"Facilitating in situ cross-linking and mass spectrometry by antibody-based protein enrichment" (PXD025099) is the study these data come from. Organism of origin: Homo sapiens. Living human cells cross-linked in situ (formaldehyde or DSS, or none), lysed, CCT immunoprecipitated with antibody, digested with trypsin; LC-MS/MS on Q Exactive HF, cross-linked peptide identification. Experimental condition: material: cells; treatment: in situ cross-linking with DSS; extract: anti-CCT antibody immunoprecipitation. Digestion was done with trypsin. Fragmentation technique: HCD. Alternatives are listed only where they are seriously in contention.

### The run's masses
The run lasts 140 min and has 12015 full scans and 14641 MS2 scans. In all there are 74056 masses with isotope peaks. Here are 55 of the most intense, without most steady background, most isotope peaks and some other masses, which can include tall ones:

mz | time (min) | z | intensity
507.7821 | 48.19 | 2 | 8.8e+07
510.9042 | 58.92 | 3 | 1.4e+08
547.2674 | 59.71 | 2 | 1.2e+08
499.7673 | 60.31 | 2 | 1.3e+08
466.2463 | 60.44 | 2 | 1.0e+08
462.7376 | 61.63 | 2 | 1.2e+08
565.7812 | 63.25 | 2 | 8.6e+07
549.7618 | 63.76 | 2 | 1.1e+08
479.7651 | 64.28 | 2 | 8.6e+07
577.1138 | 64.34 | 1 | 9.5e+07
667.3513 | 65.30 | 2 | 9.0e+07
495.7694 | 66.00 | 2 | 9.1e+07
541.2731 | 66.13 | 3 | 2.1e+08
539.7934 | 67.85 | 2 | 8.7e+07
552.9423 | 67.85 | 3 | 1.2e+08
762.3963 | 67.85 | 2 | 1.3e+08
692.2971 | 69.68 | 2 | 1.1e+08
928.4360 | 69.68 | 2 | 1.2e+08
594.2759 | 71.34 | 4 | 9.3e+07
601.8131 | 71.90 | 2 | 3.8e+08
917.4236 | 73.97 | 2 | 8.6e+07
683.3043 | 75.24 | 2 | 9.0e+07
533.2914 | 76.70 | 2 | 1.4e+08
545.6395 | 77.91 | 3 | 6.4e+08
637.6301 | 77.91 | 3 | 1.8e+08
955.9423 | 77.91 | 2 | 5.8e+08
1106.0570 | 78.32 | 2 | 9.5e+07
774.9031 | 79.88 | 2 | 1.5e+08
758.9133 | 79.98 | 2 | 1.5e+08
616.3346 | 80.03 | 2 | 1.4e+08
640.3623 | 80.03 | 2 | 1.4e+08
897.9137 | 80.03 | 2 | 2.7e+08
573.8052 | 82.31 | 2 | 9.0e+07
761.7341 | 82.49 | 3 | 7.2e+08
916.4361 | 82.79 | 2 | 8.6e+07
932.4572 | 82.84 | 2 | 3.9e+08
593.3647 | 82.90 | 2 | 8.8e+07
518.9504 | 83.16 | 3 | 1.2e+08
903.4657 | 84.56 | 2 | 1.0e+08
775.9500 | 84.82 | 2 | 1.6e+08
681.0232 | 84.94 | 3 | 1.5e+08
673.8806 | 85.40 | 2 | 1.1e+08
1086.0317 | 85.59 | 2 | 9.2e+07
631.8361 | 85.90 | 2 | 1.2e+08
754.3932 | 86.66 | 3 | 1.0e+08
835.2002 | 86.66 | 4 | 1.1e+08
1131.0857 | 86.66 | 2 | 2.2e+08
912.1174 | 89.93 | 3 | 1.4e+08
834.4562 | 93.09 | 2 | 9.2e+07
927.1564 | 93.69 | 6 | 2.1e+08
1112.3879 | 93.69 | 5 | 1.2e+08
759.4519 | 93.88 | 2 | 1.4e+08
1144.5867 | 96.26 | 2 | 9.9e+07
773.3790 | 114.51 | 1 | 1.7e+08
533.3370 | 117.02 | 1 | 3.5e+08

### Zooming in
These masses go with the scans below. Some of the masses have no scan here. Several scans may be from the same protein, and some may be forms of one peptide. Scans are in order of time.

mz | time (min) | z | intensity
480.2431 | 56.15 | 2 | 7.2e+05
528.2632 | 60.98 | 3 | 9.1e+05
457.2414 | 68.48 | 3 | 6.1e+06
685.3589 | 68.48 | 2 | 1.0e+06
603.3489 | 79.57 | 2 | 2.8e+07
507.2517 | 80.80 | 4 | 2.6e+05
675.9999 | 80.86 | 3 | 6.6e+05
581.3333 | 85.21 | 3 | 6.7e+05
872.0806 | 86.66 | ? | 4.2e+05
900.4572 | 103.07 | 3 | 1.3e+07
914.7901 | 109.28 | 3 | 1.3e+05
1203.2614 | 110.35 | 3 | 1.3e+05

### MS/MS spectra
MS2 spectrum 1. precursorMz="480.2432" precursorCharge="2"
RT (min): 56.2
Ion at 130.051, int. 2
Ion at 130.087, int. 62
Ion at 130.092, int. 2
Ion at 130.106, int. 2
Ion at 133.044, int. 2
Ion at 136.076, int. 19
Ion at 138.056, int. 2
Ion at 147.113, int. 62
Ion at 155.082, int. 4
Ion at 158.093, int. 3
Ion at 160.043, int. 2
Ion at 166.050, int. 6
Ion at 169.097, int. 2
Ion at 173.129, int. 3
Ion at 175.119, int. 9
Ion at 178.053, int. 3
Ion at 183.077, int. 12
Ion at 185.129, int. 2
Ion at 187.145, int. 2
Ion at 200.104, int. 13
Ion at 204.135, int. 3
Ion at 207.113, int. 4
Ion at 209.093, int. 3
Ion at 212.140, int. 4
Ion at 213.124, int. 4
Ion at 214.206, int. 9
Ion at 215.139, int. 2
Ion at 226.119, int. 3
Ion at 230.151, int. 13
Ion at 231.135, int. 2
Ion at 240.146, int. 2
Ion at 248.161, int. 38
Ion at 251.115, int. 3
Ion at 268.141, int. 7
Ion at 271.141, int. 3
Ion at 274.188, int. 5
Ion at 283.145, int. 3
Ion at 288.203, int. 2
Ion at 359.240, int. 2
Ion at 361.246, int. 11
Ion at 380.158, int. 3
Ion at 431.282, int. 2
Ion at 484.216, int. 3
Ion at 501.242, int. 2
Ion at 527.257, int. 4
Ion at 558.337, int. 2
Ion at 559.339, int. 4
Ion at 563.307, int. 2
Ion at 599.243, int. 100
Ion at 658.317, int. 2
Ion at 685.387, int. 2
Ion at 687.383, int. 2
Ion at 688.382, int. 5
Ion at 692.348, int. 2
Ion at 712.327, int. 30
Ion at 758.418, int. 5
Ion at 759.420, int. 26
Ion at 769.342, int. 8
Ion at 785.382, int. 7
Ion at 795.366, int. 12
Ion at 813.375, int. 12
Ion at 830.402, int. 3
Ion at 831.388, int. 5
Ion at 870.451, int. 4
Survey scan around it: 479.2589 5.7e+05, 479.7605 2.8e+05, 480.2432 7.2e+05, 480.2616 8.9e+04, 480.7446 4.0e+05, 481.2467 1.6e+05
Ranking:
  (pyro)-QRESDITK, 0.99
From: T-complex protein 1 subunit alpha (TCP1, P17987)
Fragment ions: 599.243 b_5 | 130.087 y_1-17 | 147.113 y_1 | 248.161 y_2 | 712.327 b_6 | 230.151 y_2-18 | 795.366 b_7-18 | 813.375 b_7 | 361.246 y_3 | 268.141 b_2 | 785.382 a_7 | 484.216 b_4 | 380.158 b_3-17 | 251.115 b_2-17 | 692.348 y_6 | 215.139 int(IT) | 231.135 y_2-17 | 563.307 y_5 | 187.145 int(IT-28) | 240.146 a_2

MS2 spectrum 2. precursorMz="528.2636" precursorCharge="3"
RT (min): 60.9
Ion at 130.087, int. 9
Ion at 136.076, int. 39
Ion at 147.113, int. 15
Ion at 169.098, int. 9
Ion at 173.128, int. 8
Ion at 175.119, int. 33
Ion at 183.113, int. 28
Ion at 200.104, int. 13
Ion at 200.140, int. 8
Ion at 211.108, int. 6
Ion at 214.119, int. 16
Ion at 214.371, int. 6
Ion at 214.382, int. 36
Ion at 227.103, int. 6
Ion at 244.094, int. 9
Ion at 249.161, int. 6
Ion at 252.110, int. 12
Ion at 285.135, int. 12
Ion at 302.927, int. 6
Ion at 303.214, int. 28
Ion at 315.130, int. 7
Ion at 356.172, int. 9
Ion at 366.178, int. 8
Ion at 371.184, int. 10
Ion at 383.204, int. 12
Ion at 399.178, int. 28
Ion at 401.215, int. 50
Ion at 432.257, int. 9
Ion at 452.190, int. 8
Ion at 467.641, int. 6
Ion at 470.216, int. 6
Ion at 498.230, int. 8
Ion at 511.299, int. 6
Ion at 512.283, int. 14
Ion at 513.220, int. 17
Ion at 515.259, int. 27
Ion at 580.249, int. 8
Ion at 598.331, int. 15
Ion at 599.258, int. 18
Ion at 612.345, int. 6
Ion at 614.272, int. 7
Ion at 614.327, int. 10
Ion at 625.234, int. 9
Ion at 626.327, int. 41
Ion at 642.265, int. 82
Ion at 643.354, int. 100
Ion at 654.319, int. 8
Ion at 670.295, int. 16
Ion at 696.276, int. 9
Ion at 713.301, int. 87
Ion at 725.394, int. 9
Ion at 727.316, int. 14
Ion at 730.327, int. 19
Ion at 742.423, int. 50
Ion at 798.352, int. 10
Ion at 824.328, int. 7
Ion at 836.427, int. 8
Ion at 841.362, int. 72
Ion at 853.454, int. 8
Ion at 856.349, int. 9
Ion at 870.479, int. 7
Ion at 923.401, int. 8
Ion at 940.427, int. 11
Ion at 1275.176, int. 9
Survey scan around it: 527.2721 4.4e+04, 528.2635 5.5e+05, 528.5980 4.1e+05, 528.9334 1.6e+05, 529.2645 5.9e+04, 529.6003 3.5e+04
Ranking:
  (carb)-AFHNEAQVNPERK, 0.85
  anything else, 0.15
From: T-complex protein 1 subunit alpha (TCP1, P17987)
Fragment ions: 643.354 y_5 | 713.301 b_6 | 642.265 b_5 | 841.362 b_7 | 742.423 y_6 | 626.327 y_5-17 | 303.214 y_2 | 399.178 b_3 | 513.220 b_4 | 214.119 int(VN) | 147.113 y_1 | 512.283 y_4-17 | 200.104 int(AQ) | 252.110 int(HN) | 285.135 int(FH) | 383.204 int(PER) | 940.427 b_8 | 371.184 a_3 | 244.094 int(NE) | 130.087 y_1-17 | 625.234 b_5-17 | 696.276 b_6-17 | 725.394 y_6-17 | 432.257 y_3 | 853.454 y_7-17 | 452.190 int(HNEA) | 923.401 b_8-17 | 870.479 y_7 | 824.328 b_7-17 | 315.130 int(NEA) | 614.272 a_5 | 511.299 y_4-18 | 227.103 int(PE)

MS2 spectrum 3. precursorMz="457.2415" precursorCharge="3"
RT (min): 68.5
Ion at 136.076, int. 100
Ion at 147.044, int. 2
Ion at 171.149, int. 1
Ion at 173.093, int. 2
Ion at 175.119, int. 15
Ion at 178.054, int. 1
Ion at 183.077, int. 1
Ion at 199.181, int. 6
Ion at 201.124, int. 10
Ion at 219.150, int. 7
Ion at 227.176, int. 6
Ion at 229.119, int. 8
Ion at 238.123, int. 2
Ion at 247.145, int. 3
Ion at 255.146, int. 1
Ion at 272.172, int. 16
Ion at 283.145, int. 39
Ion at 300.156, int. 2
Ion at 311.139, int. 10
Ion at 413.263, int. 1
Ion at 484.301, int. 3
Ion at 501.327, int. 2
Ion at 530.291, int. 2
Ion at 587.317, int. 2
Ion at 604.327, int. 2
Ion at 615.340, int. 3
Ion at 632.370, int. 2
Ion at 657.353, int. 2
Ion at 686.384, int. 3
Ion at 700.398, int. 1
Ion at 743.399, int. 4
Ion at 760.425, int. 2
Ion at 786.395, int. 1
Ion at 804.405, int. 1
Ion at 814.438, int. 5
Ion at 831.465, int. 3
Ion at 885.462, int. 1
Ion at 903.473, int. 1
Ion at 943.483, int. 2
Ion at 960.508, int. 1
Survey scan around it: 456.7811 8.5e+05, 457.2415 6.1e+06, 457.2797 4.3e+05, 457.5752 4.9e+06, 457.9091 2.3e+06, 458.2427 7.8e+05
Ranking:
  YFVEAGAMAVRR, 0.99
From: T-complex protein 1 subunit alpha (TCP1, P17987)
Fragment ions: 136.076 Y immonium | 283.145 a_2 | 175.119 y_1 | 201.124 int(VE-28) | 311.139 b_2 | 229.119 int(VE) | 219.150 int(FV-28) | 814.438 y_8-17 | 743.399 y_7-17 | 686.384 y_6-17 | 484.301 y_4-17 | 831.465 y_8 | 615.340 y_5-17 | 247.145 int(FV) | 530.291 y_10^2+ | 943.483 y_9-17 | 760.425 y_7 | 501.327 y_4 | 632.370 y_5 | 300.156 int(VEA) | 413.263 y_3-17 | 960.508 y_9

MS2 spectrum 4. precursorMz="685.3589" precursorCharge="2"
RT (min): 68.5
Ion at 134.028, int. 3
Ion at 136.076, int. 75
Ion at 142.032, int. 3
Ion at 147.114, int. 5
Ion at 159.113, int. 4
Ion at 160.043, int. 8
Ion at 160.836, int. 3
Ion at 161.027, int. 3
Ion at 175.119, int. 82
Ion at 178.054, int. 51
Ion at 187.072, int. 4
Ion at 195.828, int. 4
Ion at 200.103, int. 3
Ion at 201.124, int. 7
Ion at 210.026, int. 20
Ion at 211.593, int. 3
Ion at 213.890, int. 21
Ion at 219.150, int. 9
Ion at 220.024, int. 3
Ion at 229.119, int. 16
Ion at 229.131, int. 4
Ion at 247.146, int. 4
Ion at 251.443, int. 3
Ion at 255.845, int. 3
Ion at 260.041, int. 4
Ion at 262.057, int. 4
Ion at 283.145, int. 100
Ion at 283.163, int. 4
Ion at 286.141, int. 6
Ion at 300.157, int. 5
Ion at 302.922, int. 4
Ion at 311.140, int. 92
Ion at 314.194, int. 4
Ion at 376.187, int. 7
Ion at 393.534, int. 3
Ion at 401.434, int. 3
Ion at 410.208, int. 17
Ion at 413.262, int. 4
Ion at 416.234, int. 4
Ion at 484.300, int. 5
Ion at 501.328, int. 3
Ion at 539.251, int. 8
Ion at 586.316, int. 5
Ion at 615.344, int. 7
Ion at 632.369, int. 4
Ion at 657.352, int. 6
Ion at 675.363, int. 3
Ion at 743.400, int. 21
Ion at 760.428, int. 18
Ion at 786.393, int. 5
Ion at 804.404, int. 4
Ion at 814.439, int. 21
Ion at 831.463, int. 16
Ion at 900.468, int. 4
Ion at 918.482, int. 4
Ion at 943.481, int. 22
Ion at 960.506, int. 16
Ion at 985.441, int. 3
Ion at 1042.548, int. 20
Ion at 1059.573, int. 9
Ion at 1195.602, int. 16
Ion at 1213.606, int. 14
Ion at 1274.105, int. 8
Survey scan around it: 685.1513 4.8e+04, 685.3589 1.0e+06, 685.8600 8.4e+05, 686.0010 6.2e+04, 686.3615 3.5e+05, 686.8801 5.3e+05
Same neutral mass as scan 3, at another charge and at about the same time. Shared peaks include scan 3's b_2, y_1, y_4, y_5, y_7, y_8 and y_9.
Ranking:
  YFVEAGAMAVRR, 0.99
From: T-complex protein 1 subunit alpha (TCP1, P17987)
Fragment ions: 283.145 a_2 | 311.140 b_2 | 175.119 y_1 | 136.076 Y immonium | 943.481 y_9-17 | 743.400 y_7-17 | 814.439 y_8-17 | 1042.548 y_10-17 | 760.428 y_7 | 410.208 b_3 | 831.463 y_8 | 229.119 int(VE) | 960.506 y_9 | 1195.602 b_11 | 1059.573 y_10 | 219.150 int(FV-28) | 539.251 b_4 | 201.124 int(VE-28) | 615.344 y_5-17 | 376.187 int(FVE) | 300.157 int(VEA) | 484.300 y_4-17 | 632.369 y_5 | 247.146 int(FV) | 413.262 y_3-17 | 416.234 y_8^2+ | 314.194 y_2-17 | 501.328 y_4 | 200.103 int(AGA)

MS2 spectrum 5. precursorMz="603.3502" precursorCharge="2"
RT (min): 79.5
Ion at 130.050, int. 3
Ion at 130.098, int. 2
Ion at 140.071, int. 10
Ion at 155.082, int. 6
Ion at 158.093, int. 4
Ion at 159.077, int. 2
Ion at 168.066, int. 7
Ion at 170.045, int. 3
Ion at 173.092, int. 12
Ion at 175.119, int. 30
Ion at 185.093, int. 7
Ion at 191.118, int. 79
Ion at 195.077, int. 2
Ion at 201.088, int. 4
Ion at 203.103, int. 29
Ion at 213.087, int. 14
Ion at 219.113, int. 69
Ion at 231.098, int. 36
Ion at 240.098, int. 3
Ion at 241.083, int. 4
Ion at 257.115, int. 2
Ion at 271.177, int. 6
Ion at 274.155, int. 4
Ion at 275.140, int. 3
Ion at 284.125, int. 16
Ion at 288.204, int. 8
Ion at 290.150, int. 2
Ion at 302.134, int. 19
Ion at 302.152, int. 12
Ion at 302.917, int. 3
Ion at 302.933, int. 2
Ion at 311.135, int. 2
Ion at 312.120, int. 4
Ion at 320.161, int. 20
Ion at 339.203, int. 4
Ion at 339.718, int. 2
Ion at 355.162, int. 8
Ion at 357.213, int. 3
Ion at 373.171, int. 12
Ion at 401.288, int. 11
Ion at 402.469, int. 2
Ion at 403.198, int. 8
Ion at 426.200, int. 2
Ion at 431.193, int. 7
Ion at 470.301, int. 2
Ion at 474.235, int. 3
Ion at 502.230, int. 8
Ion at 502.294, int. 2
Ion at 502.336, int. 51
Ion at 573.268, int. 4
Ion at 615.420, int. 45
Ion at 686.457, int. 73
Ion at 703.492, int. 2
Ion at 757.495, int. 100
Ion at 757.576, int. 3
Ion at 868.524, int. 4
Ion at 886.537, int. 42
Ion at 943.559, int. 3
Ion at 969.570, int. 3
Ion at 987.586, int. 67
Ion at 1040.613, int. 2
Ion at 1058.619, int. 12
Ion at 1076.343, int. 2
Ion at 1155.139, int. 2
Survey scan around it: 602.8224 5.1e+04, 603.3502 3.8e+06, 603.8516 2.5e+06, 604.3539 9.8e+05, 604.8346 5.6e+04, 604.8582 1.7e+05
Ranking:
  FATEAAITILR, 0.99
From: T-complex protein 1 subunit alpha (TCP1, P17987)
Fragment ions: 757.495 y_7 | 191.118 a_2 | 686.457 y_6 | 219.113 b_2 | 987.586 y_9 | 502.336 y_4 | 615.420 y_5 | 886.537 y_8 | 231.098 int(TE) | 175.119 y_1 | 203.103 int(TE-28) | 320.161 b_3 | 302.134 int(ATE) | 284.125 int(ATE-18) | 213.087 int(TE-18) | 302.152 b_3-18 | 1058.619 y_10 | 173.092 int(AT) | 373.171 int(ATEA) | 401.288 y_3 | 502.230 b_5-18 | 288.204 y_2 | 431.193 b_4-18 | 271.177 y_2-17 | 155.082 int(AT-18) | 868.524 y_8-18 | 158.093 y_1-17 | 201.088 int(EA) | 573.268 b_6-18 | 357.213 int(AAIT) | 969.570 y_9-18 | 1040.613 y_10-18

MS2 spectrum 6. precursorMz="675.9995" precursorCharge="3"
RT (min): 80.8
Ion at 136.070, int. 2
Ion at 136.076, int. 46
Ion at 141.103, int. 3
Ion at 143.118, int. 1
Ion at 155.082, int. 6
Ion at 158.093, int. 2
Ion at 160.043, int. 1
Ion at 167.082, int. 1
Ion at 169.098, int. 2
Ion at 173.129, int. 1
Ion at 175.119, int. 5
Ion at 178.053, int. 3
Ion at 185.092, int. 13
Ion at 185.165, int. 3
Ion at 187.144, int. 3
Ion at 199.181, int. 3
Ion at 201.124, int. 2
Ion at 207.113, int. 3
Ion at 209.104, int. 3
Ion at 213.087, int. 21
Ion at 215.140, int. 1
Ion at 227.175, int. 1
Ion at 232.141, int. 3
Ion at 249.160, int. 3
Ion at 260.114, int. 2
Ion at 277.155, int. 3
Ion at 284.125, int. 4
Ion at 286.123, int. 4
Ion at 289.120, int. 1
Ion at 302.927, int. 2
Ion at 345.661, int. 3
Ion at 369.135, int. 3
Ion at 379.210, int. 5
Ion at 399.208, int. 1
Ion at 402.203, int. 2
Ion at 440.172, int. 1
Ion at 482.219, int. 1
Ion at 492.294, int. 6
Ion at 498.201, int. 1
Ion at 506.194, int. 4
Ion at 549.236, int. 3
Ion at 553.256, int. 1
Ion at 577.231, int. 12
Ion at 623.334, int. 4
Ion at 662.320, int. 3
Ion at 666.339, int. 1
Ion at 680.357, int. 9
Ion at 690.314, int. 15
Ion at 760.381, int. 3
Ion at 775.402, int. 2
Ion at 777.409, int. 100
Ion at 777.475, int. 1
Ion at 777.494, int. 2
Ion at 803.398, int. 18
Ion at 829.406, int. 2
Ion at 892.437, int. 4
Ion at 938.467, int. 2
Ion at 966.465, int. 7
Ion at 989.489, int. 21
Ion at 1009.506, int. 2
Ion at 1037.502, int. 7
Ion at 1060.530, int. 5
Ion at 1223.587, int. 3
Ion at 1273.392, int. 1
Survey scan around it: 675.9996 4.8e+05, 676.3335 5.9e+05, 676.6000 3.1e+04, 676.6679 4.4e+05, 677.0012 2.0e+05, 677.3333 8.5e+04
Ranking:
  HAC(cam)HALLYAPDPGMLFGR, 0.99
From: U8 snoRNA-decapping enzyme (NUDT16, Q96DE0)
Fragment ions: 777.409 y_7 | 136.076 Y immonium | 213.087 int(PD) | 989.489 y_9 | 803.398 b_7 | 690.314 b_6 | 185.092 int(PD-28) | 577.231 b_5 | 680.357 y_6 | 1037.502 b_9 | 966.465 b_8 | 492.294 y_4 | 155.082 int(PG) | 175.119 y_1 | 379.210 y_3 | 1060.530 y_10 | 284.125 int(APD) | 892.437 y_8 | 623.334 y_5 | 506.194 b_4 | 286.123 int(PGM) | 1223.587 y_11 | 141.103 int(AP-28) | 760.381 y_7-17 | 369.135 b_3 | 345.661 b_6^2+ | 232.141 y_2 | 249.160 int(LY-28) | 277.155 int(LY) | 549.236 a_5 | 662.320 a_6 | 209.104 b_2 | 199.181 int(LL-28) | 402.203 b_7^2+ | 938.467 a_8 | 169.098 int(AP) | 775.402 a_7 | 158.093 y_1-17 | 1009.506 a_9 | 399.208 int(PGML) | 227.175 int(LL) | 289.120 b_5^2+ | 440.172 int(AC(cam)HA) | 482.219 int(C(cam)HAL) | 498.201 int(PDPGM)

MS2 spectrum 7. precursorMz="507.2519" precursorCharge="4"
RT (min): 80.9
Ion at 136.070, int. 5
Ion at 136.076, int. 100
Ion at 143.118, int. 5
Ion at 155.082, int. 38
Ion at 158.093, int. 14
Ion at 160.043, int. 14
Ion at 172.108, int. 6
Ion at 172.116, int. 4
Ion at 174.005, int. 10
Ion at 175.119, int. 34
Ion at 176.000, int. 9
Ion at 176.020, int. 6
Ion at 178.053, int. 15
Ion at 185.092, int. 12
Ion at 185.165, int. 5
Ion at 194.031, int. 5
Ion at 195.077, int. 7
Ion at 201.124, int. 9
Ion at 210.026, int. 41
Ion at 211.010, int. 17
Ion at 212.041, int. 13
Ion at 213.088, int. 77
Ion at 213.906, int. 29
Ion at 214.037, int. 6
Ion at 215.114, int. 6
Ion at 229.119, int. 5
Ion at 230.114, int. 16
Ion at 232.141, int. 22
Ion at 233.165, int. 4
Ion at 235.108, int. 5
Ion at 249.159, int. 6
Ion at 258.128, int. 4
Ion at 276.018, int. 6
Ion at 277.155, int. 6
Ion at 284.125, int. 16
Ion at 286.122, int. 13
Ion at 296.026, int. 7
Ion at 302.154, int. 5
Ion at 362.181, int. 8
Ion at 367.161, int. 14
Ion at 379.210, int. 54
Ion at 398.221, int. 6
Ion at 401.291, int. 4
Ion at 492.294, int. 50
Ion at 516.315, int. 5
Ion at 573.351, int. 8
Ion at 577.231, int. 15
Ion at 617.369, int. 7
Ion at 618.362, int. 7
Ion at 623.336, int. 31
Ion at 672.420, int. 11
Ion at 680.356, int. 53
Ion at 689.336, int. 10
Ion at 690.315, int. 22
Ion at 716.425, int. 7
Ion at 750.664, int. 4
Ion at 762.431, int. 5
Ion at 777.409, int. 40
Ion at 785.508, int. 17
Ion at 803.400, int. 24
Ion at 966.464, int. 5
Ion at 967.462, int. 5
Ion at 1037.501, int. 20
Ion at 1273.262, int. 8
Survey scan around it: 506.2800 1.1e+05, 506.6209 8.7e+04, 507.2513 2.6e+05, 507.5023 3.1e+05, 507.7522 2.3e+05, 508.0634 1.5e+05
The same neutral mass as scan 6, at another charge and at about the same time. The peaks in common include scan 6's b_9, y_1, y_2, y_3, y_4, y_5, y_6 and y_7.
Ranking:
  HAC(cam)HALLYAPDPGMLFGR, 0.99
From: U8 snoRNA-decapping enzyme (NUDT16, Q96DE0)
Fragment ions: 136.076 Y immonium | 213.088 int(PD) | 379.210 y_3 | 680.356 y_6 | 492.294 y_4 | 777.409 y_7 | 155.082 int(PG) | 175.119 y_1 | 623.336 y_5 | 803.400 b_7 | 690.315 b_6 | 232.141 y_2 | 1037.501 b_9 | 284.125 int(APD) | 577.231 b_5 | 158.093 y_1-17 | 367.161 int(PDPG) | 286.122 int(PGM) | 185.092 int(PD-28) | 362.181 y_3-17 | 277.155 int(LY) | 215.114 y_2-17 | 249.159 int(LY-28) | 967.462 b_8 isotope | 302.154 int(GML) | 966.464 b_8 | 235.108 int(YA)

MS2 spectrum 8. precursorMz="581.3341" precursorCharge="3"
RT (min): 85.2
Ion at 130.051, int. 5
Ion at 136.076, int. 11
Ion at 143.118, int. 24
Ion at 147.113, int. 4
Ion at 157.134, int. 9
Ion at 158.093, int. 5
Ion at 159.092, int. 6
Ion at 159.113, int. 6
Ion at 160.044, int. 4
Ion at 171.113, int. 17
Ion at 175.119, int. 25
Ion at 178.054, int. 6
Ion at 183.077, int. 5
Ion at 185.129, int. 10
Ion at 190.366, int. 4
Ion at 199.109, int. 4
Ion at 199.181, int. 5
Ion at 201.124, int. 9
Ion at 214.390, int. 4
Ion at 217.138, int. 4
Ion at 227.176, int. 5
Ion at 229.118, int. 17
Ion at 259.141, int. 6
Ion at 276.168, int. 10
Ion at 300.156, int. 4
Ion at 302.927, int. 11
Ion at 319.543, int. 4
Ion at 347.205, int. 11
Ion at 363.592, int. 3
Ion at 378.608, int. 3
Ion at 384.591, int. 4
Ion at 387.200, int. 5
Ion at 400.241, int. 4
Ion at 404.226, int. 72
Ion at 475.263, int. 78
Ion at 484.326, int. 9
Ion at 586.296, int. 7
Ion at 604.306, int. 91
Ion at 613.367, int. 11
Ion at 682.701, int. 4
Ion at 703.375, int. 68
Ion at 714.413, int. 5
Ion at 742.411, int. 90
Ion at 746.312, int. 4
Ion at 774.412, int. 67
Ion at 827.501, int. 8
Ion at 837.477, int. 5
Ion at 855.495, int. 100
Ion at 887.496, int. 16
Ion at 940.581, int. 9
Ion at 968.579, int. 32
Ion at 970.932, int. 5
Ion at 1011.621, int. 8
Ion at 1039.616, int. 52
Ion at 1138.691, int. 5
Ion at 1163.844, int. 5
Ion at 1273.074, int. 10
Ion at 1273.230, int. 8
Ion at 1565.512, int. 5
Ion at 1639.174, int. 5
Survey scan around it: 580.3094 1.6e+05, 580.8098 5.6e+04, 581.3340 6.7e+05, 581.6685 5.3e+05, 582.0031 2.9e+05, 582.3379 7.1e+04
Ranking:
  RLTLEELLAVEAGATR, 0.99
From: U8 snoRNA-decapping enzyme (NUDT16, Q96DE0)
Fragment ions: 855.495 b_7 | 604.306 y_6 | 742.411 b_6 | 475.263 y_5 | 404.226 y_4 | 703.375 y_7 | 774.412 y_8 | 1039.616 b_9 | 968.579 b_8 | 175.119 y_1 | 143.118 int(AV-28) | 171.113 int(AV) | 229.118 int(VE) | 887.496 y_9 | 347.205 y_3 | 613.367 b_5 | 276.168 y_2 | 185.129 int(LA) | 157.134 int(LA-28) | 484.326 b_4 | 940.581 a_8 | 201.124 int(VE-28) | 827.501 a_7 | 1011.621 a_9 | 586.296 y_6-18 | 259.141 y_2-17 | 837.477 b_7-18 | 387.200 y_4-17 | 714.413 a_6 | 227.176 int(LL) | 199.181 int(LL-28) | 158.093 y_1-17 | 1138.691 b_10 | 300.156 int(AVE)

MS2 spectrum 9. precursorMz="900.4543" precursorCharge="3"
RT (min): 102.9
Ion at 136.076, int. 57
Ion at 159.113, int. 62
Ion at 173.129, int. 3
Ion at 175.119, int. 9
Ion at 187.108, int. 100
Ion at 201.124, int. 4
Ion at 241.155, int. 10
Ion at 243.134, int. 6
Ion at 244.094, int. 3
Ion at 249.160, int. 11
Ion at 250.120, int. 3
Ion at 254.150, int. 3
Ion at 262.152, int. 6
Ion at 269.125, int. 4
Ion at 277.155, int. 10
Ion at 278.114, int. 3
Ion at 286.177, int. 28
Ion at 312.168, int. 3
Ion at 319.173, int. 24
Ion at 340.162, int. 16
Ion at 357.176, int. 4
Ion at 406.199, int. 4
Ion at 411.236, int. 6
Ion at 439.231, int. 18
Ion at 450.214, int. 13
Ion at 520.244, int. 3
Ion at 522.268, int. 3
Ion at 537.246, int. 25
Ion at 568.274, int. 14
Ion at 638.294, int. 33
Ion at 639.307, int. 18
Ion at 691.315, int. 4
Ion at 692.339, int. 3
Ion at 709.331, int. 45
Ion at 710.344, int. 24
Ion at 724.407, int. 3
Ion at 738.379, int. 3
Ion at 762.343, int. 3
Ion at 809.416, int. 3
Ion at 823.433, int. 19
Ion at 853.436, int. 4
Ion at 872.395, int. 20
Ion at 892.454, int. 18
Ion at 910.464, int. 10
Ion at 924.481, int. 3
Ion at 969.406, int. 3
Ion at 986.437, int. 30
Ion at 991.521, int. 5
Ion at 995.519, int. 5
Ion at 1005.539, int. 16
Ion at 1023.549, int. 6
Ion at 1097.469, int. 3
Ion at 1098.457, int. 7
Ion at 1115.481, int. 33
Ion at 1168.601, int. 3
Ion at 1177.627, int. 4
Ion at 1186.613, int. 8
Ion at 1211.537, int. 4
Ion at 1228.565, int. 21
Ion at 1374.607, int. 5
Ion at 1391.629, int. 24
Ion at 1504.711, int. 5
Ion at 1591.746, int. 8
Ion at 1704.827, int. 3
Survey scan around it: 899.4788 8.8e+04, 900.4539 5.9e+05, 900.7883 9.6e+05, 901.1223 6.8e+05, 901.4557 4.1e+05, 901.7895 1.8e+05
Ranking:
  SVVPGGGAVEAALSIYLENYATSMGSR, 0.99
From: T-complex protein 1 subunit alpha (TCP1, P17987)
Fragment ions: 187.108 b_2 | 159.113 a_2 | 136.076 Y immonium | 709.331 y_7 | 1115.481 y_10 | 638.294 y_6 | 986.437 y_9 | 286.177 b_3 | 537.246 y_5 | 319.173 y_3 | 1391.629 y_12 | 1228.565 y_11 | 872.395 y_8 | 439.231 int(PGGGAV) | 340.162 int(PGGGA) | 450.214 y_4 | 249.160 int(IY-28) | 277.155 int(IY) | 175.119 y_1 | 1591.746 y_14 | 1098.457 y_10-17 | 262.152 y_2 | 243.134 int(LE) | 1504.711 y_13 | 995.519 b_12 | 1374.607 y_12-17 | 201.124 int(LS) | 1177.627 b_14-18 | 406.199 int(YLE) | 357.176 int(LEN) | 1211.537 y_11-17 | 269.125 y_5^2+ | 691.315 y_7-18 | 853.436 b_10 | 1097.469 y_10-18 | 520.244 int(YLEN) | 924.481 b_11 | 250.120 int(NY-28) | 254.150 int(VPG) | 1704.827 y_15 | 244.094 int(EN) | 969.406 y_9-17 | 724.407 b_9 | 278.114 int(NY) | 173.129 int(LS-28)

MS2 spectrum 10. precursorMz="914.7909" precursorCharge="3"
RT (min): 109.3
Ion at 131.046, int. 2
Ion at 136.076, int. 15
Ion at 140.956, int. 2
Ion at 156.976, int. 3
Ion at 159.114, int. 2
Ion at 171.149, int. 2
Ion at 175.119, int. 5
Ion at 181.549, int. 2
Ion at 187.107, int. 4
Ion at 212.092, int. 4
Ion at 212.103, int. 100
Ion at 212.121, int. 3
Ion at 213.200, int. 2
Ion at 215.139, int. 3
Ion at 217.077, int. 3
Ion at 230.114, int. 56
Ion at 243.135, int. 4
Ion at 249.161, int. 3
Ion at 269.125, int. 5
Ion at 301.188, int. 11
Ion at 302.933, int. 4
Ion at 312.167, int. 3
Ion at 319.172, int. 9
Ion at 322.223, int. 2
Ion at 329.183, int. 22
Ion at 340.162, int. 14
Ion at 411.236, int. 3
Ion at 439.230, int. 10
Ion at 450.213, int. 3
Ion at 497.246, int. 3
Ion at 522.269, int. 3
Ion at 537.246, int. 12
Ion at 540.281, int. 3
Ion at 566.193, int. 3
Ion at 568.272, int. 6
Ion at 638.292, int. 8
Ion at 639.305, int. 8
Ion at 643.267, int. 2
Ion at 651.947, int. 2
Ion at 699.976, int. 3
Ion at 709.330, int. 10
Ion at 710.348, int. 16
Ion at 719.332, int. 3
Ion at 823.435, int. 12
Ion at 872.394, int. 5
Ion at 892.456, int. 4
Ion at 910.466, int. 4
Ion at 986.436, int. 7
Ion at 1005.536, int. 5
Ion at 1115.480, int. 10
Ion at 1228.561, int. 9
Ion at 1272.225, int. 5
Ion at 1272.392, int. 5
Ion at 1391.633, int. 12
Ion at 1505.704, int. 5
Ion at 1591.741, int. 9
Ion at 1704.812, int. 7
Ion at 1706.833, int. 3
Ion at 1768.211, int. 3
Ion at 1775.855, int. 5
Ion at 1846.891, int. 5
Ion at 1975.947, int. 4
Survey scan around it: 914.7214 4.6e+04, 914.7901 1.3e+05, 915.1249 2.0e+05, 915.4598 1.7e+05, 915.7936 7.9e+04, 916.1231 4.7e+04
Relative to scan 9, the neutral mass is about 43.01 Da heavier. Shared peaks include scan 9's y_7, y_8, y_9, y_10, y_11, y_12, y_14 and y_15. Moved by the same mass: scan 9's b_2 to 230.114, b_3 to 329.183.
Ranking:
  (carb)-SVVPGGGAVEAALSIYLENYATSMGSR, 0.90
From: T-complex protein 1 subunit alpha (TCP1, P17987)
Fragment ions: 212.103 b_2-18 | 230.114 b_2 | 329.183 b_3 | 136.076 Y immonium | 340.162 int(PGGGA) | 537.246 y_5 | 1391.633 y_12 | 301.188 a_3 | 1115.480 y_10 | 709.330 y_7 | 439.230 int(PGGGAV) | 319.172 y_3 | 1591.741 y_14 | 1228.561 y_11 | 638.292 y_6 | 986.436 y_9 | 1704.812 y_15 | 1846.891 y_17 | 872.394 y_8 | 269.125 y_5^2+ | 1775.855 y_16 | 175.119 y_1 | 1975.947 y_18 | 243.135 int(LE) | 540.281 b_6 | 215.139 int(LE-28) | 450.213 y_4 | 522.269 b_6-18 | 131.046 b_1

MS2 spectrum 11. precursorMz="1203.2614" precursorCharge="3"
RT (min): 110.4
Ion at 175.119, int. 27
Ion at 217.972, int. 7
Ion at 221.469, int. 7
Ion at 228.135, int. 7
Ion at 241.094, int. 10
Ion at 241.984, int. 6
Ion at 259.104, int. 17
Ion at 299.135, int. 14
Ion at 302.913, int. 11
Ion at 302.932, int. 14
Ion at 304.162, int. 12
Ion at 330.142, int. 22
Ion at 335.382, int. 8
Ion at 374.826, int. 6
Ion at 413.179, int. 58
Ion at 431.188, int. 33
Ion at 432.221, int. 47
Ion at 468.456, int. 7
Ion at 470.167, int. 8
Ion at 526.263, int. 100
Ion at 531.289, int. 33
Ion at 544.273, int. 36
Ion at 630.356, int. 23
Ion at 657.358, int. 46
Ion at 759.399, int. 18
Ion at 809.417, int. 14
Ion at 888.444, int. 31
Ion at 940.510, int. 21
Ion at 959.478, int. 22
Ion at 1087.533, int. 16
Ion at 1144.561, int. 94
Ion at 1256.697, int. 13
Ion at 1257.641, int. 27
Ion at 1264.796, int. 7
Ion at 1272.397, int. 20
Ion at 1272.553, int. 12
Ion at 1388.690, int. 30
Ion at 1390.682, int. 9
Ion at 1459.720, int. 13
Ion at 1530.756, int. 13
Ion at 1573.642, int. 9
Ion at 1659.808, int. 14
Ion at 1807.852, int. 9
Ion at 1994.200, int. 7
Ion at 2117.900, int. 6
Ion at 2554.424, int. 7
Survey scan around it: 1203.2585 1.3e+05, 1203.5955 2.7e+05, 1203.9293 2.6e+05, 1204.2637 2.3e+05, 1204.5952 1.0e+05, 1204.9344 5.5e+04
Ranking:
  (carb)-ASGATILSTLANLEGEETFEAAMLGQAEEVVQER, 0.90
From: T-complex protein 1 subunit alpha (TCP1, P17987)
Fragment ions: 526.263 b_6-18 | 1144.561 y_10 | 413.179 b_5-18 | 432.221 y_3 | 657.358 b_7 | 544.273 b_6 | 531.289 y_4 | 431.188 b_5 | 888.444 y_7 | 1388.690 y_12 | 175.119 y_1 | 1257.641 y_11 | 630.356 y_5 | 330.142 b_4 | 959.478 y_8 | 940.510 b_10-18 | 759.399 y_6 | 259.104 b_3 | 1087.533 y_9 | 1659.808 y_15 | 1256.697 b_13 | 1459.720 y_13 | 1530.756 y_14 | 304.162 y_2 | 241.094 b_3-18 | 228.135 int(NL)

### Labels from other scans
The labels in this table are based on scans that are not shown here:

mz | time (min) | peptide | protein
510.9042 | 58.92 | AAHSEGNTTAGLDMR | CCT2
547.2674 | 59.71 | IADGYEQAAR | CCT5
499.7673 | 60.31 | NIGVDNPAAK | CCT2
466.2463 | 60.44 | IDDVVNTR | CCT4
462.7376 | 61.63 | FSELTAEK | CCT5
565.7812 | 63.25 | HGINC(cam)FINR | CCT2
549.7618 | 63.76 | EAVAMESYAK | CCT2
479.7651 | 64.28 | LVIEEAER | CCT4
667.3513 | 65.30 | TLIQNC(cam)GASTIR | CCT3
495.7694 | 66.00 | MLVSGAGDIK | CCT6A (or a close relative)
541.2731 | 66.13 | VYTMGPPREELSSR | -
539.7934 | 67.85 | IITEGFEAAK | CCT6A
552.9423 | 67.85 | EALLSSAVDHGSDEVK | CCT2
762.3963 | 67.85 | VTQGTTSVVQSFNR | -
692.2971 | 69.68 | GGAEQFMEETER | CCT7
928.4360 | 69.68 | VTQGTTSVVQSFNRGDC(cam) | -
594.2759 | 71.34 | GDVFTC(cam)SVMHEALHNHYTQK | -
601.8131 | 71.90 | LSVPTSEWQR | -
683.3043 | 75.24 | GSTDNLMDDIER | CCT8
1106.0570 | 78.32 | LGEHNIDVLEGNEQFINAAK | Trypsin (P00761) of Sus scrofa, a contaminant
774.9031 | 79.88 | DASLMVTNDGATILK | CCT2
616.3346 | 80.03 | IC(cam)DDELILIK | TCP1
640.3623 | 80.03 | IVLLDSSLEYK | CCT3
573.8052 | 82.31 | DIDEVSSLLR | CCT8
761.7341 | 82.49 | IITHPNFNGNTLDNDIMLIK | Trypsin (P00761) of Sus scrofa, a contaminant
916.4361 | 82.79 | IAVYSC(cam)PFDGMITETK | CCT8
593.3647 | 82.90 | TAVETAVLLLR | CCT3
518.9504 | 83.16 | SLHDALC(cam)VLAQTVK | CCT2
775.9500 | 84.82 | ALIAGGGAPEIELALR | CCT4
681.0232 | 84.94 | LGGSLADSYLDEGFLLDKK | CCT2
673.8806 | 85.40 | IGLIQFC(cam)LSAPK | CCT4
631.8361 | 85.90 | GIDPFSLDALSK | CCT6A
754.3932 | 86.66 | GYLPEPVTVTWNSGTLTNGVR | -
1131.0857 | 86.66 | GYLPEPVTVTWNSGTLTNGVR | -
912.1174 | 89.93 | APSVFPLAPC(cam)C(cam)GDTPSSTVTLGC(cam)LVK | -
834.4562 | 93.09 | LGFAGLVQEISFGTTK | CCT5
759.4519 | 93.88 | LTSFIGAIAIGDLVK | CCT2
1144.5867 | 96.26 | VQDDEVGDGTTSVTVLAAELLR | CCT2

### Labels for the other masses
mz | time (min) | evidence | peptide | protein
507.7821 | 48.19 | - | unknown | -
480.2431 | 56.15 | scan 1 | (pyro)-QRESDITK | TCP1
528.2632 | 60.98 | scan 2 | (carb)-AFHNEAQVNPERK | TCP1
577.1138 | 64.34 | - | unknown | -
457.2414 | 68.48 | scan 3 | YFVEAGAMAVRR | TCP1
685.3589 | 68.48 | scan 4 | YFVEAGAMAVRR | TCP1
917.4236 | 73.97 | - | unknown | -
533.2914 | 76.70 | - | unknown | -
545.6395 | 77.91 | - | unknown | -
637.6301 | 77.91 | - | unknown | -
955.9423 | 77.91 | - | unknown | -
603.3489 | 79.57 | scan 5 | FATEAAITILR | TCP1
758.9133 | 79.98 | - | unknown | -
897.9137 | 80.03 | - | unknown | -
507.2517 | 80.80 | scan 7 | HAC(cam)HALLYAPDPGMLFGR | NUDT16
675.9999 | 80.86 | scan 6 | HAC(cam)HALLYAPDPGMLFGR | NUDT16
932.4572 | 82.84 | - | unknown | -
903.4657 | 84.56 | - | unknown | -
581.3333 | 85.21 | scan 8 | RLTLEELLAVEAGATR | NUDT16
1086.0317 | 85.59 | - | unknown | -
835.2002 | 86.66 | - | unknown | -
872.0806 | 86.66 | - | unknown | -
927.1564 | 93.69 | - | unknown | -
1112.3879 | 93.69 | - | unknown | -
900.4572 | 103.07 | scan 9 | SVVPGGGAVEAALSIYLENYATSMGSR | TCP1
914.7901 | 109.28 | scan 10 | (carb)-SVVPGGGAVEAALSIYLENYATSMGSR | TCP1
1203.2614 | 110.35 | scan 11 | (carb)-ASGATILSTLANLEGEETFEAAMLGQAEEVVQER | TCP1
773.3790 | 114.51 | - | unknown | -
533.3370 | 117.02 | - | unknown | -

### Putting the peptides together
- Scans 1, 2, 3, 4, 5, 9, 10 and 11: 6 peptides of T-complex protein 1 subunit alpha (TCP1, P17987). These scans cover residues 265-272, 299-310, 322-355, 407-433, 469-481 and 516-526 of its 556 residues.
- Scans 6, 7 and 8: 2 peptides of U8 snoRNA-decapping enzyme (NUDT16, Q96DE0). These scans cover residues 21-38 and 114-129 of its 195 residues.